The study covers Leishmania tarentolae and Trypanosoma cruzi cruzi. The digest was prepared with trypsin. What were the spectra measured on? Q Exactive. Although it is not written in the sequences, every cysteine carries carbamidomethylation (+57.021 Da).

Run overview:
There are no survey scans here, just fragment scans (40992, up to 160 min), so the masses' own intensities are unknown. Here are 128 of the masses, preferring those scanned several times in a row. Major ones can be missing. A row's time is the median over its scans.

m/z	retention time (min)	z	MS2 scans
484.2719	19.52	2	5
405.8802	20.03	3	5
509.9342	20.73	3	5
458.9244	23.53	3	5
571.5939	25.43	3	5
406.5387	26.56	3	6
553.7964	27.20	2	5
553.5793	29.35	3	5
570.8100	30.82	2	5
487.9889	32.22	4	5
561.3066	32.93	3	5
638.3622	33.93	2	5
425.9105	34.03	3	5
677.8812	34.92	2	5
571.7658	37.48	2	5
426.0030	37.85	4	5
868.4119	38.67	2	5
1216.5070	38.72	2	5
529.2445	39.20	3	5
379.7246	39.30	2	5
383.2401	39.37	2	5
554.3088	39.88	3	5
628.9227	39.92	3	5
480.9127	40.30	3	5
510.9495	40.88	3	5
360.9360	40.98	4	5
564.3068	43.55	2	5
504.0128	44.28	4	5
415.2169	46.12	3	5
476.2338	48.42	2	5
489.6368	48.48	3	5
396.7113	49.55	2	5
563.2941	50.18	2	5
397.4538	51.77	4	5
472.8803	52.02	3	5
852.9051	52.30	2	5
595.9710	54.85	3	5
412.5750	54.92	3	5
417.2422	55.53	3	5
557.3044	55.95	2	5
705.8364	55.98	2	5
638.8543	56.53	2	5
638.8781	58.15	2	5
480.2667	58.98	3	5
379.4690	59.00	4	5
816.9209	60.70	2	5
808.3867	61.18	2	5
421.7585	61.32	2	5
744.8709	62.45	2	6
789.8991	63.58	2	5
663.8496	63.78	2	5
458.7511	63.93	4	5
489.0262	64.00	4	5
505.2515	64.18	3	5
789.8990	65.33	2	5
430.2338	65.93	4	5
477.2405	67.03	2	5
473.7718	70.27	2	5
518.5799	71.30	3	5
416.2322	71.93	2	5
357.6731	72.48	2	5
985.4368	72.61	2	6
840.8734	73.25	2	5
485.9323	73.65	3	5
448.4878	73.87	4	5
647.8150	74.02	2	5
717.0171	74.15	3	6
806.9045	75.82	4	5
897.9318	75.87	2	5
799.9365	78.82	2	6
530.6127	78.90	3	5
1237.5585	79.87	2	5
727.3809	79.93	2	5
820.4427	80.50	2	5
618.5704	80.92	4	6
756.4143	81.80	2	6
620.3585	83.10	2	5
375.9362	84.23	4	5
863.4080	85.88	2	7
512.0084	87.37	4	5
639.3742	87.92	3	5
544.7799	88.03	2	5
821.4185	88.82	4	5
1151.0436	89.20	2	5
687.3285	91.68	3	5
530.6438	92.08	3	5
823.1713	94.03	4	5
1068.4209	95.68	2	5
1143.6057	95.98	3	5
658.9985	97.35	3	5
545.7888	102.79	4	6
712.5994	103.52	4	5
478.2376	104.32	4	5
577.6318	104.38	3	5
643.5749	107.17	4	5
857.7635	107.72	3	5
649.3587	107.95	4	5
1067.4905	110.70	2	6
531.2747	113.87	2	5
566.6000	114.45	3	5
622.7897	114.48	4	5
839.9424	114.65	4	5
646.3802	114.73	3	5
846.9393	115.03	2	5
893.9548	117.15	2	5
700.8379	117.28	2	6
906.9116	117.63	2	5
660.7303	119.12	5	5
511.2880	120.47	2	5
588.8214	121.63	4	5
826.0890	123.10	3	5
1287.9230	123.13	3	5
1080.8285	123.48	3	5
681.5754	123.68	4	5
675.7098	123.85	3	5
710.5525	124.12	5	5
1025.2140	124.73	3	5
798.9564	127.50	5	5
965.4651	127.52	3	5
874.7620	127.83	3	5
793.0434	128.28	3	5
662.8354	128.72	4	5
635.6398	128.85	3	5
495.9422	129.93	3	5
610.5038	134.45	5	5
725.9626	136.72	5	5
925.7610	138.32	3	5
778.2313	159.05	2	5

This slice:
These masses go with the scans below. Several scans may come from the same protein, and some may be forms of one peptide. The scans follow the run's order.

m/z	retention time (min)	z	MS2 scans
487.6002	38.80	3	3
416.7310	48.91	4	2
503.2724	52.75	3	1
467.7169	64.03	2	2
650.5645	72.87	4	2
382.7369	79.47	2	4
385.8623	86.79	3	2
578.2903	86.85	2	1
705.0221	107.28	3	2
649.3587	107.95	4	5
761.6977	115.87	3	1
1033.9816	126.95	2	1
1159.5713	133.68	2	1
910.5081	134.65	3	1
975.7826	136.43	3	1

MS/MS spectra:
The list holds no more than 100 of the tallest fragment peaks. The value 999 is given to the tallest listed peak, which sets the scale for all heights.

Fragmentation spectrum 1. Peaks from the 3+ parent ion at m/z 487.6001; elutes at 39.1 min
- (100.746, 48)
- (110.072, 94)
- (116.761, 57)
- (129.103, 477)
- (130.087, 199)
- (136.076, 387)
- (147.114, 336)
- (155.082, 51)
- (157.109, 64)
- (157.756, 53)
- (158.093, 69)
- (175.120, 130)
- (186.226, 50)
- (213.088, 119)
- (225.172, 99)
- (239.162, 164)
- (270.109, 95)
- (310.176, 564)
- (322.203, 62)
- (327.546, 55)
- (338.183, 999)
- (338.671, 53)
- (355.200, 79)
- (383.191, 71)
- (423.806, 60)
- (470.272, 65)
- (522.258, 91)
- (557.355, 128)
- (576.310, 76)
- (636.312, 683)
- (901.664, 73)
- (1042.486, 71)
Peptide call: not identified

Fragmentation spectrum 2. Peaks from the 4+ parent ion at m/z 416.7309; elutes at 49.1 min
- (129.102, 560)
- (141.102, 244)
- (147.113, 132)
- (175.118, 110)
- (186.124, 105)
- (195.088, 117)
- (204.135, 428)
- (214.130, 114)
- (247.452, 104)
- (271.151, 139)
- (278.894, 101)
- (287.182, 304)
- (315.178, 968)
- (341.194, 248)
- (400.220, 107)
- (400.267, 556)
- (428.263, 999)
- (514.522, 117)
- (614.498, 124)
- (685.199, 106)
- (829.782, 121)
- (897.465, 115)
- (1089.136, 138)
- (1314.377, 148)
Peptide call: RGTLPADYRPPVHGK (prob. 0.90)
Protein: Pentacotripeptide-repeat region of PRORP domain-containing protein (LtaPh_2017200, A0A640KET7)
Fragment annotation: y1 +K at 147.113 | y2 +G at 204.135 | y3 +H at 341.194 | b2 +RG at 214.130 | b3 +T at 315.178 | b4 +L at 428.263 | y1-H2O at 129.102 | y2-H2O at 186.124 | a3 at 287.182 | a4 at 400.267 | int(HG) at 195.088

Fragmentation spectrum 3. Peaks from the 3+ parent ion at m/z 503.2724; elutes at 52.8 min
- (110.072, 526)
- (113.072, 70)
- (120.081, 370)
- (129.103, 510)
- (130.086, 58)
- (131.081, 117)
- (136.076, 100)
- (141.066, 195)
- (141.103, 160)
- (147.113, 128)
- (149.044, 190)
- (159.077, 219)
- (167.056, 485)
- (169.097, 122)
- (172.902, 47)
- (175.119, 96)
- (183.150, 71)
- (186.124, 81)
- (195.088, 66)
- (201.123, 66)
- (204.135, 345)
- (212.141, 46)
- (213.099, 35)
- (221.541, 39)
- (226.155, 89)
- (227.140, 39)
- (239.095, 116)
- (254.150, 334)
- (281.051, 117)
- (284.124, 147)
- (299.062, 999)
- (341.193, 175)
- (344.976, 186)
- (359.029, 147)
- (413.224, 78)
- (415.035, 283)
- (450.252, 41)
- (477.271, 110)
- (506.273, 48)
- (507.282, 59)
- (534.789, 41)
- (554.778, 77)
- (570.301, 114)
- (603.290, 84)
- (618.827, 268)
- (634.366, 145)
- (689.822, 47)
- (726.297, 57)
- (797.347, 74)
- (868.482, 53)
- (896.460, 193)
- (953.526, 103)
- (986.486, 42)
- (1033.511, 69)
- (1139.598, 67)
Compared with scan 2, this peptide measures about 156.10 Da lighter. The peaks in common include scan 2's y1, y2 and y3. Moved by the same mass: scan 2's b3 to 159.077 (b2 here).
Peptide call: GTLPADYRPPVHGK (prob. 0.99)
Protein: Pentacotripeptide-repeat region of PRORP domain-containing protein (LtaPh_2017200, A0A640KET7)
Fragment annotation: y1 +K at 147.113 | y2 +G at 204.135 | y3 +H at 341.193 | y6 +PPV at 634.366 | y8 +YR at 953.526 | y8++ at 477.271 | y9++ +D at 534.789 | y10 +A at 1139.598 | y10++ at 570.301 | y11++ +P at 618.827 | b2 +GT at 159.077 | y1-H2O at 129.103 | y1-NH3 at 130.086 | y2-H2O at 186.124 | b2-H2O at 141.066 | b3-H2O at 254.150 | a2 at 131.081 | int(PAD) at 284.124 | int(PADYR) at 603.290 | imm. H at 110.072 | imm. Y at 136.076

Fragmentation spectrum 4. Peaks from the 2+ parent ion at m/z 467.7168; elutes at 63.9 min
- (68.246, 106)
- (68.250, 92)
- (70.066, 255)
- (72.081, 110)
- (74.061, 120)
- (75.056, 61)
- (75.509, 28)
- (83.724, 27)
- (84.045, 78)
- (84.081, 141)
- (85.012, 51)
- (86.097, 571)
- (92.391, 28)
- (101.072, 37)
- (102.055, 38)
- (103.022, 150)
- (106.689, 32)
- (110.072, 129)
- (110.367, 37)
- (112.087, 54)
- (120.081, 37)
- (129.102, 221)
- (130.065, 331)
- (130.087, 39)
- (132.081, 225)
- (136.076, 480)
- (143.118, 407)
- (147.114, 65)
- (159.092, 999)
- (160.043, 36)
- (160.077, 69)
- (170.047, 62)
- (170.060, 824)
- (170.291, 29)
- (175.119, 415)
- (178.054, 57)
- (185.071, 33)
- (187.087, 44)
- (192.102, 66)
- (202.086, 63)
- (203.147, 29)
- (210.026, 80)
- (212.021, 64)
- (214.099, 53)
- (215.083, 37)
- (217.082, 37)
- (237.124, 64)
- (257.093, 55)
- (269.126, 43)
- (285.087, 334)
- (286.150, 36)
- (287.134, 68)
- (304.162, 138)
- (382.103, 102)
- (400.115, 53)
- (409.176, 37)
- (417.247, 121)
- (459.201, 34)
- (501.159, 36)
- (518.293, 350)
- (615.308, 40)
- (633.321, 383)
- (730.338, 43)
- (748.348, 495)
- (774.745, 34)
Peptide call: WDDTIER (prob. 0.99)
Protein: Pentacotripeptide-repeat region of PRORP domain-containing protein (LtaPh_2017200, A0A640KET7)
Fragment annotation: y1 +R at 175.119 | y2 +E at 304.162 | y3 +I at 417.247 | y4 +T at 518.293 | y5 +D at 633.321 | y6 +D at 748.348 | y2-H2O at 286.150 | y2-NH3 at 287.134 | y5-H2O at 615.308 | y6-H2O at 730.338 | precursor-NH3++ at 459.201 | imm. T at 74.061 | imm. E-H2O at 84.045 | imm. L/I at 86.097 | imm. E at 102.055 | imm. R-NH3 at 112.087 | imm. W at 159.092

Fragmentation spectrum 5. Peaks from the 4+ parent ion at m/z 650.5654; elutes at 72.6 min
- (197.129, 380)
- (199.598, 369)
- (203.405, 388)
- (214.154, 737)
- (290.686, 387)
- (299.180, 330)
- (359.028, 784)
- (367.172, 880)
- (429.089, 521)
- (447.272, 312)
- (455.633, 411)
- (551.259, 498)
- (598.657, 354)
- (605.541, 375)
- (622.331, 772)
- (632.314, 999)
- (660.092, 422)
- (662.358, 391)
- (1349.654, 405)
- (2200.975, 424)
Peptide call: unassigned

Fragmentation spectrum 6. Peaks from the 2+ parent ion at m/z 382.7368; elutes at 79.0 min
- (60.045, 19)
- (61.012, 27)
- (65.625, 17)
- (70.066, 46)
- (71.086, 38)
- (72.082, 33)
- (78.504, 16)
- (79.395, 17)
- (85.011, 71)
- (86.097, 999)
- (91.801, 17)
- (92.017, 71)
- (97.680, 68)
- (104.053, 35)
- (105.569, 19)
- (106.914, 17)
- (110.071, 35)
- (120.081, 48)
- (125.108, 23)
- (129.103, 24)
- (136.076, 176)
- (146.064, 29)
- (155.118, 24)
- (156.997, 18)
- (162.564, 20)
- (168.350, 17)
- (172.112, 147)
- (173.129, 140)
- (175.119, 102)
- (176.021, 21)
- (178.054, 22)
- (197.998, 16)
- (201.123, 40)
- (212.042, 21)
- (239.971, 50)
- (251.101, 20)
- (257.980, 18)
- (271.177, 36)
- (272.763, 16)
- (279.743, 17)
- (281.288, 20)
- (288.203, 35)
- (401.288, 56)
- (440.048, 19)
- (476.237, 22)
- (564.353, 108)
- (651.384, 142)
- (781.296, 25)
Peptide call: KAVFTAK (prob. 0.35)
Protein: 60S ribosomal protein L18, putative (LtaPh_1304401, A0A640KCP0), if the peptide is right
Fragment annotation: y1-H2O at 129.103 | y2-NH3 at 201.123 | imm. V at 72.082 | imm. F at 120.081

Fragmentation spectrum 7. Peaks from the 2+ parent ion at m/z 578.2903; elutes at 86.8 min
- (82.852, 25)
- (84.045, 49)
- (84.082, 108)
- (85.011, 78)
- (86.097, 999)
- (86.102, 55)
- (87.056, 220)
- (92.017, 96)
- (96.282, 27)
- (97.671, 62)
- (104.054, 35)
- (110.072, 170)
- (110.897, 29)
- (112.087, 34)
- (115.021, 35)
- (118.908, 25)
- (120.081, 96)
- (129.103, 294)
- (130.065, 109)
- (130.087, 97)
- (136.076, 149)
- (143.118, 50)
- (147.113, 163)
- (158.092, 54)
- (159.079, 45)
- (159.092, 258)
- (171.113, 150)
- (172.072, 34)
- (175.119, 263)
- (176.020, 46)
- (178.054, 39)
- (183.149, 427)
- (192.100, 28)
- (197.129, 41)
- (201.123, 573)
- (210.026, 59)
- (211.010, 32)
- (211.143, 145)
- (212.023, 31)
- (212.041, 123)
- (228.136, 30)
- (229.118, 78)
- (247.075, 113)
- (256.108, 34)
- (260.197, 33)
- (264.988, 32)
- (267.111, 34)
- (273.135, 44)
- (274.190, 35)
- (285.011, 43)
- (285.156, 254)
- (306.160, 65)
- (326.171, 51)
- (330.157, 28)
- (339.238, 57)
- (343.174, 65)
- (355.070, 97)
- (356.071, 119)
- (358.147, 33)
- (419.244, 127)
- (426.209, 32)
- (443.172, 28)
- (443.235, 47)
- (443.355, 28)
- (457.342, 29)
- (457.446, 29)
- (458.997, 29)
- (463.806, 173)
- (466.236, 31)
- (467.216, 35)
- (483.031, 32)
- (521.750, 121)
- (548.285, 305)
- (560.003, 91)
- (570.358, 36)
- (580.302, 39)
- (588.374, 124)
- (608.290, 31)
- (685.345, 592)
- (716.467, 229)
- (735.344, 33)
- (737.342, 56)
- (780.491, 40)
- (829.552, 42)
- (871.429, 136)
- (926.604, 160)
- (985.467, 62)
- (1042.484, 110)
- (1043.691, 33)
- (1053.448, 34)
Peptide call: IGNWHELMR (prob. 0.99)
Protein: Pentacotripeptide-repeat region of PRORP domain-containing protein (LtaPh_2017200, A0A640KET7)
Fragment annotation: y1 +R at 175.119 | y2 +M at 306.160 | y3 +L at 419.244 | y4 +E at 548.285 | y5 +H at 685.345 | y5++ at 343.174 | y6 +W at 871.429 | y7 +N at 985.467 | y8 +G at 1042.484 | y8++ at 521.750 | b2 +IG at 171.113 | b3 +N at 285.156 | b5 +WH at 608.290 | b6 +E at 737.342 | y1-NH3 at 158.092 | a2 at 143.118 | a5 at 580.302 | int(GN) at 172.072 | int(HE) at 267.111 | imm. E-H2O at 84.045 | imm. L/I at 86.097 | imm. N at 87.056 | imm. M at 104.054 | imm. H at 110.072 | imm. R-NH3 at 112.087 | imm. W at 159.092
Another precursor seems to contribute: DLPIKTINIK, charge 2, m/z 577.86; its peaks: y1 at 147.113 | b2 at 229.118 | y2 at 260.197 | b3 at 326.171 | y5 at 588.374 | y6 at 716.467 | y7 at 829.552 | y8 at 926.604

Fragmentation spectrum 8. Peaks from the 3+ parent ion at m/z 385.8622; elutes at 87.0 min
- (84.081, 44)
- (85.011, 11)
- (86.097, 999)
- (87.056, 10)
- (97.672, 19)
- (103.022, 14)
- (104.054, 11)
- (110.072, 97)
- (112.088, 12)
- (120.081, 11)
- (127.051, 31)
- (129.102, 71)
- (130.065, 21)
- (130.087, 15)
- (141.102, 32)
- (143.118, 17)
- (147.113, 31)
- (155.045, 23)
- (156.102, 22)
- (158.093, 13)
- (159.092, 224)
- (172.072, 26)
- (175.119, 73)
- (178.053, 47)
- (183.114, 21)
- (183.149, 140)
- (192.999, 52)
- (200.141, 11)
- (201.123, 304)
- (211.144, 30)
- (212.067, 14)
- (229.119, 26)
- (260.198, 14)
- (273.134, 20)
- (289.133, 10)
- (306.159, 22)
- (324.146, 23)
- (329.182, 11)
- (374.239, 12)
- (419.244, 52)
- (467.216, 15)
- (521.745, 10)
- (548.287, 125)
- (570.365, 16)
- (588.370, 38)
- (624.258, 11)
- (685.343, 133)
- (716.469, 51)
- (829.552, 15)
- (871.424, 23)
The same neutral mass as scan 7, in a different charge state and at about the same time. Recurring here: that scan's y1, y2, y3, y4, y5, y6 and y8++.
Peptide call: IGNWHELMR (prob. 0.99)
Protein: Pentacotripeptide-repeat region of PRORP domain-containing protein (LtaPh_2017200, A0A640KET7)
Fragment annotation: y1 +R at 175.119 | y2 +M at 306.159 | y3 +L at 419.244 | y4 +E at 548.287 | y5 +H at 685.343 | y6 +W at 871.424 | y8++ +GN at 521.745 | y1-NH3 at 158.093 | y2-NH3 at 289.133 | a2 at 143.118 | int(GN) at 172.072 | int(WH) at 324.146 | imm. L/I at 86.097 | imm. N at 87.056 | imm. M at 104.054 | imm. H at 110.072 | imm. R-NH3 at 112.088 | imm. W at 159.092

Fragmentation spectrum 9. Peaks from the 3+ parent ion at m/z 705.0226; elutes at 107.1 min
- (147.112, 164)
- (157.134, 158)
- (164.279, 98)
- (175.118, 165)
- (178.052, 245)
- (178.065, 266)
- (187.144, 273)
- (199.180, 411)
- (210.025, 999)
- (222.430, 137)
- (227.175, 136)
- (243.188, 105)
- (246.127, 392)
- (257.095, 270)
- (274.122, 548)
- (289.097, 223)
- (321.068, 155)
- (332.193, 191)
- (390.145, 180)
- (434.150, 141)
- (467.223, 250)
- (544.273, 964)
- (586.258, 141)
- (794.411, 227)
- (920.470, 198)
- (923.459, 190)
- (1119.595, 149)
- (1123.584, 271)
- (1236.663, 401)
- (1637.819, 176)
Peptide call: LCCQTTILSIEHLPDNAK (prob. 0.99)
Protein: Pentacotripeptide-repeat region of PRORP domain-containing protein (LtaPh_2017200, A0A640KET7)
Fragment annotation: y1 +K at 147.112 | y3 +NA at 332.193 | y5 +PD at 544.273 | y7 +HL at 794.411 | y8 +E at 923.459 | y10 +SI at 1123.584 | y11 +L at 1236.663 | y16++ at 920.470 | b2 +LC at 274.122 | b3 +C at 434.150 | a2 at 246.127 | int(IL-CO) at 199.180 | int(IL) at 227.175 | int(CQ) at 289.097 | int(CC) at 321.068 | int(CQT) at 390.145 | int(SIEH) at 467.223

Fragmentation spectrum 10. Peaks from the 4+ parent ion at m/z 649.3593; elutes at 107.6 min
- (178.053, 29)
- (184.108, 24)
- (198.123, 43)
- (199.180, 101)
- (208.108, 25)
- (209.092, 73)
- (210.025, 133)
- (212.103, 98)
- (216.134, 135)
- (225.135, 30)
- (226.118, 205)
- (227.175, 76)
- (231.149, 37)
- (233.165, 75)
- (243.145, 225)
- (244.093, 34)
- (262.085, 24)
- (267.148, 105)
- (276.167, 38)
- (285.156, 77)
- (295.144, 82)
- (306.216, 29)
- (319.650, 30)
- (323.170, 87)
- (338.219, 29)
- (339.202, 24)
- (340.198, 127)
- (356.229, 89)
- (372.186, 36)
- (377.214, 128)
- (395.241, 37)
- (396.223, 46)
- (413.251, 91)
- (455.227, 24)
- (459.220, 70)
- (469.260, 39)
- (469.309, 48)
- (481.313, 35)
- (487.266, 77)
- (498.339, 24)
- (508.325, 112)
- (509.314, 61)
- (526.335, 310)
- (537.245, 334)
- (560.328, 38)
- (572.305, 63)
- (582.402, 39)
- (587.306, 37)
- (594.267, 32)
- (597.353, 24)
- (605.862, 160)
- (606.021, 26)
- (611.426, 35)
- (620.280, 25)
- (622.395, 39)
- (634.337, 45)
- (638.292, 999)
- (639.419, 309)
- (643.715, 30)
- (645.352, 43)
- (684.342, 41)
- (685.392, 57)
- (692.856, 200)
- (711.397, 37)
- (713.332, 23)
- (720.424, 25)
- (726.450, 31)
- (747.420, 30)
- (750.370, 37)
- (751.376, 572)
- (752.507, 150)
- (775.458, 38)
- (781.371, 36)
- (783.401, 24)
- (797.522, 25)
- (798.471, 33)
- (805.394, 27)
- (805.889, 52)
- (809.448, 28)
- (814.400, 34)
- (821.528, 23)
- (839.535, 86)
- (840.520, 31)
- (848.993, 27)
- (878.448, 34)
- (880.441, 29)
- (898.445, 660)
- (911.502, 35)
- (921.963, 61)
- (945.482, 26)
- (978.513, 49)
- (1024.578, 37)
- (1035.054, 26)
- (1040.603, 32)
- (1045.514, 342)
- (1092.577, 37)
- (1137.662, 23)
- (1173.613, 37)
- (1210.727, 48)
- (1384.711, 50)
Peptide call: IILLSATNKATLQELSSDSSHLPR (prob. 0.35); else LILSPITKASVSLRDSSGSTIFSSK (prob. 0.05)
Protein: CRAL-TRIO domain-containing protein (LtaPh_1505900, A0A640KD74), if the peptide is right
Fragment annotation (best match): y8 at 898.445 | b2 +II at 227.175 | b16++ at 848.993 | y8-H2O at 880.441 | a2 at 199.180

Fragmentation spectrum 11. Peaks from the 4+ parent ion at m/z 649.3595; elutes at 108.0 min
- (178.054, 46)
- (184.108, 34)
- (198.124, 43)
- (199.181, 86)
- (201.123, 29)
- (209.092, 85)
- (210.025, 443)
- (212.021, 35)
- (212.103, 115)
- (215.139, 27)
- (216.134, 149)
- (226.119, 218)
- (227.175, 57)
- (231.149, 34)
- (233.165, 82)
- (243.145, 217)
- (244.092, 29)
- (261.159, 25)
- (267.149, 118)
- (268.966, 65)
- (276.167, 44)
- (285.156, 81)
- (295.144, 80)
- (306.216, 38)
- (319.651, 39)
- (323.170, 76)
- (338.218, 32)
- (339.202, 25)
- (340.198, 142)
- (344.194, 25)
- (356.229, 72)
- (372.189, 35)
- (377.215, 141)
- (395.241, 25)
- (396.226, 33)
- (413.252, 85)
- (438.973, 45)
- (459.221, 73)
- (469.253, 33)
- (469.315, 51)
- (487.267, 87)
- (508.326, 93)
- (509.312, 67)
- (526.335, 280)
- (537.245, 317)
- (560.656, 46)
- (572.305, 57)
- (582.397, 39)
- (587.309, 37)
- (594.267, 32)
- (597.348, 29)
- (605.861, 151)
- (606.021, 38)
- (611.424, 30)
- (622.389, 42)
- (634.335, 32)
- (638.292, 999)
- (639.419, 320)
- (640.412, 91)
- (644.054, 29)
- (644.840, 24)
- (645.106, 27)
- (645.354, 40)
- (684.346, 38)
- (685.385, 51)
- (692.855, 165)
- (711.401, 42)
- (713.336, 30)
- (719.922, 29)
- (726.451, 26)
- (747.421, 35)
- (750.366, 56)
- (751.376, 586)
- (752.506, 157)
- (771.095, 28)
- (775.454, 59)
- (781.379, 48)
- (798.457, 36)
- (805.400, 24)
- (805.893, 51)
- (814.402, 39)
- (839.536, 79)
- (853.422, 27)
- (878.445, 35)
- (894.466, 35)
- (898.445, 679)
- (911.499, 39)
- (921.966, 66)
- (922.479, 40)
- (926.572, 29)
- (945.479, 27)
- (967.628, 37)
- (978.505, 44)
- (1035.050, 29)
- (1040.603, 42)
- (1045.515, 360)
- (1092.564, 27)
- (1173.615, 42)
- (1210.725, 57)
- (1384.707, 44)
Peptide call: IILLSATNKATLQELSSDSSHLPR (prob. 0.40); else LILSPITKASVSLRDSSGSTIFSSK (prob. 0.05)
Protein: CRAL-TRIO domain-containing protein (LtaPh_1505900, A0A640KD74), if the peptide is right
Fragment annotation (best match): y8 at 898.445 | b2 +II at 227.175 | b6 at 611.424 | a2 at 199.181 | precursor-NH3++++ at 645.106 | precursor-NH3++++ iso1 at 645.354

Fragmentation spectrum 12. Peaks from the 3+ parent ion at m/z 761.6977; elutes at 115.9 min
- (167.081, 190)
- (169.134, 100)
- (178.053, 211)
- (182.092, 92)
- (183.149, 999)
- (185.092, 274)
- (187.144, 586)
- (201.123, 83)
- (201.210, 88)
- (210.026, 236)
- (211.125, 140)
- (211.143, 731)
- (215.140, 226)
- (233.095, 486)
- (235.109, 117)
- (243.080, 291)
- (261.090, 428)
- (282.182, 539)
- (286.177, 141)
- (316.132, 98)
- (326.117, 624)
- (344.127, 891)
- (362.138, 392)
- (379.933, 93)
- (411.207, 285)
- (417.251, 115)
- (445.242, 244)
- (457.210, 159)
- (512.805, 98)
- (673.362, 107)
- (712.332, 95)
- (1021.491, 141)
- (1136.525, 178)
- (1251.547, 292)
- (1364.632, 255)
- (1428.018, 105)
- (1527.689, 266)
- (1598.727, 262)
Peptide call: EMTIPIAYLDDESERTNASK (prob. 0.90)
Protein: Pentacotripeptide-repeat region of PRORP domain-containing protein (LtaPh_2017200, A0A640KET7)
Fragment annotation: y9 at 1021.491 | y10 +D at 1136.525 | y11 +D at 1251.547 | y12 +L at 1364.632 | y13 +Y at 1527.689 | y14 +A at 1598.727 | b2 +EM at 261.090 | b3 +T at 362.138 | b2-H2O at 243.080 | b3-H2O at 344.127 | b4-H2O at 457.210 | a2 at 233.095 | int(PIA) at 282.182 | int(PIAY) at 445.242

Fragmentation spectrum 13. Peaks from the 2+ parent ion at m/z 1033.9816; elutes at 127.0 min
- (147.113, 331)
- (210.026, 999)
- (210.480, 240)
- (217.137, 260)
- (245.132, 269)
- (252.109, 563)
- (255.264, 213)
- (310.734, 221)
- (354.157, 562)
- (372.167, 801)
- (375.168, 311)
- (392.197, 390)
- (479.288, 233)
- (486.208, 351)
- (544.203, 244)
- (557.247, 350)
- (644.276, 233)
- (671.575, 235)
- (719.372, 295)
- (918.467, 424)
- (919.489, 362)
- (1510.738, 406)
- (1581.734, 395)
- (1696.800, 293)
Peptide call: SFHNAGDYSAVAQIVDNMK (prob. 0.90)
Protein: Pentacotripeptide-repeat region of PRORP domain-containing protein (LtaPh_2017200, A0A640KET7)
Fragment annotation: y1 +K at 147.113 | y3 +NM at 392.197 | y6 +IVD at 719.372 | y8 +AQ at 918.467 | y14 at 1510.738 | y15 +A at 1581.734 | b3 +SFH at 372.167 | b4 +N at 486.208 | b5 +A at 557.247 | y3-NH3 at 375.168 | b3-H2O at 354.157 | int(HN) at 252.109

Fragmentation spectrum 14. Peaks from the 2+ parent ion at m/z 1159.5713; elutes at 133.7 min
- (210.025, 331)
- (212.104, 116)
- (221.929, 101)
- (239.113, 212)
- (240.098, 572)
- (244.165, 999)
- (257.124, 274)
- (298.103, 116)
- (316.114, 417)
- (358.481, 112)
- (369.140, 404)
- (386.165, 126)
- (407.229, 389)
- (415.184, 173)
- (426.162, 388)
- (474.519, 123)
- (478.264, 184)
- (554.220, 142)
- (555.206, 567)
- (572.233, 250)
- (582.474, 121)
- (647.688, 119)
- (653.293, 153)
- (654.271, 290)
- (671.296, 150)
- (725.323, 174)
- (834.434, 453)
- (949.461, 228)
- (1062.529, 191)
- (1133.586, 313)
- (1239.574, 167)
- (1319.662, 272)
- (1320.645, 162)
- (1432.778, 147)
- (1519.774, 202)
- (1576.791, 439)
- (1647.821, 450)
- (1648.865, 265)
Peptide call: QQEGEVAGSLWALDGGELAYPK (prob. 0.99)
Protein: Pentacotripeptide-repeat region of PRORP domain-containing protein (LtaPh_2017200, A0A640KET7)
Fragment annotation: y2 +PK at 244.165 | y3 +Y at 407.229 | y4 +A at 478.264 | y8 at 834.434 | y9 +D at 949.461 | y10 +L at 1062.529 | y11 +A at 1133.586 | y12 +W at 1319.662 | y14 +SL at 1519.774 | y15 +G at 1576.791 | y16 +A at 1647.821 | b2 +QQ at 257.124 | b3 +E at 386.165 | b5 +GE at 572.233 | b6 +V at 671.296 | b2-H2O at 239.113 | b2-NH3 at 240.098 | b3-NH3 at 369.140 | b4-NH3 at 426.162 | b5-H2O at 554.220 | b5-NH3 at 555.206 | b6-H2O at 653.293 | b6-NH3 at 654.271 | b12-NH3 at 1239.574 | int(EGE-H2O) at 298.103 | int(EGE) at 316.114 | int(EGEV) at 415.184

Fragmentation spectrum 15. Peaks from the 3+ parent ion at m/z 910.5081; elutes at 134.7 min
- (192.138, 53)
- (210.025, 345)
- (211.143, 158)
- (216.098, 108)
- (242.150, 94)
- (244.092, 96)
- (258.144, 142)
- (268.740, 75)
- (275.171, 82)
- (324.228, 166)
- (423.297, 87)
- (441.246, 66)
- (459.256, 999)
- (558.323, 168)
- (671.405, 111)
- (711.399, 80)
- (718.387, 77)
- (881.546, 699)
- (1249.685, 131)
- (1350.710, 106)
Peptide call: SGLQSTTYKGLLTAADQLPLLVPSQK (prob. 0.90)
Protein: Pentacotripeptide-repeat region of PRORP domain-containing protein (LtaPh_2017200, A0A640KET7)
Fragment annotation: y2 +QK at 275.171 | y4 +PS at 459.256 | y5 +V at 558.323 | y6 +L at 671.405 | y8 +PL at 881.546 | b3 +SGL at 258.144 | b12 at 1249.685 | b13 +T at 1350.710 | y4-H2O at 441.246 | int(LP) at 211.143 | int(QS) at 216.098 | int(LQ) at 242.150 | int(DQ) at 244.092 | int(LPL) at 324.228 | int(PLLV) at 423.297

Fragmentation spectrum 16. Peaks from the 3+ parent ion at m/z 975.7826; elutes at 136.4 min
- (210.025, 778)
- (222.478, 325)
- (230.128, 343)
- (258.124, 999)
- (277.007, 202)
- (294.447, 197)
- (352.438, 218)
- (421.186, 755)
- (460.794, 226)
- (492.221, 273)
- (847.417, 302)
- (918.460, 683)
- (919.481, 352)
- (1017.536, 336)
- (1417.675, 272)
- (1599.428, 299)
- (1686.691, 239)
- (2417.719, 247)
Peptide call: WAYAWQFPAEEEGDDIVASVEKNDR (prob. 0.90)
Protein: Pentacotripeptide-repeat region of PRORP domain-containing protein (LtaPh_2017200, A0A640KET7)
Fragment annotation: y7 at 847.417 | y8 +A at 918.460 | y9 +V at 1017.536 | y13 at 1417.675 | b2 +WA at 258.124 | b3 +Y at 421.186 | b4 +A at 492.221 | a2 at 230.128

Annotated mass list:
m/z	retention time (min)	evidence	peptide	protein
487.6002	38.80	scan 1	not assigned	-
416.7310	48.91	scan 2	RGTLPADYRPPVHGK	Pentacotripeptide-repeat region of PRORP domain-containing protein (A0A640KET7)
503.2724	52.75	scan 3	GTLPADYRPPVHGK	Pentacotripeptide-repeat region of PRORP domain-containing protein (A0A640KET7)
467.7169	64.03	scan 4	WDDTIER	Pentacotripeptide-repeat region of PRORP domain-containing protein (A0A640KET7)
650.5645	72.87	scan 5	not assigned	-
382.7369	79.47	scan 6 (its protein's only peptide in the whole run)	KAVFTAK (only a guess)	60S ribosomal protein L18, putative (A0A640KCP0), if the peptide is right (rests on one peptide)
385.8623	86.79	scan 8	IGNWHELMR	Pentacotripeptide-repeat region of PRORP domain-containing protein (A0A640KET7)
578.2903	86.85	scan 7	IGNWHELMR	Pentacotripeptide-repeat region of PRORP domain-containing protein (A0A640KET7)
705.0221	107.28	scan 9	LCCQTTILSIEHLPDNAK	Pentacotripeptide-repeat region of PRORP domain-containing protein (A0A640KET7)
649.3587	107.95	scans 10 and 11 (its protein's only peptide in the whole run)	IILLSATNKATLQELSSDSSHLPR (only a guess)	CRAL-TRIO domain-containing protein (A0A640KD74), if the peptide is right (rests on one peptide)
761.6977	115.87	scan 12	EMTIPIAYLDDESERTNASK	Pentacotripeptide-repeat region of PRORP domain-containing protein (A0A640KET7)
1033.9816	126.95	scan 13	SFHNAGDYSAVAQIVDNMK	Pentacotripeptide-repeat region of PRORP domain-containing protein (A0A640KET7)
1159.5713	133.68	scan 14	QQEGEVAGSLWALDGGELAYPK	Pentacotripeptide-repeat region of PRORP domain-containing protein (A0A640KET7)
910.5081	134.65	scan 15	SGLQSTTYKGLLTAADQLPLLVPSQK	Pentacotripeptide-repeat region of PRORP domain-containing protein (A0A640KET7)
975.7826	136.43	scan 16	WAYAWQFPAEEEGDDIVASVEKNDR	Pentacotripeptide-repeat region of PRORP domain-containing protein (A0A640KET7)

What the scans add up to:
- Scans 2, 3, 4, 7, 8, 9, 12, 13, 14, 15 and 16: 10 peptides of Pentacotripeptide-repeat region of PRORP domain-containing protein (LtaPh_2017200, A0A640KET7). These scans cover residues 45-91, 114-139, 170-189, 274-301, 488-505 and 747-768 of its 1018 residues.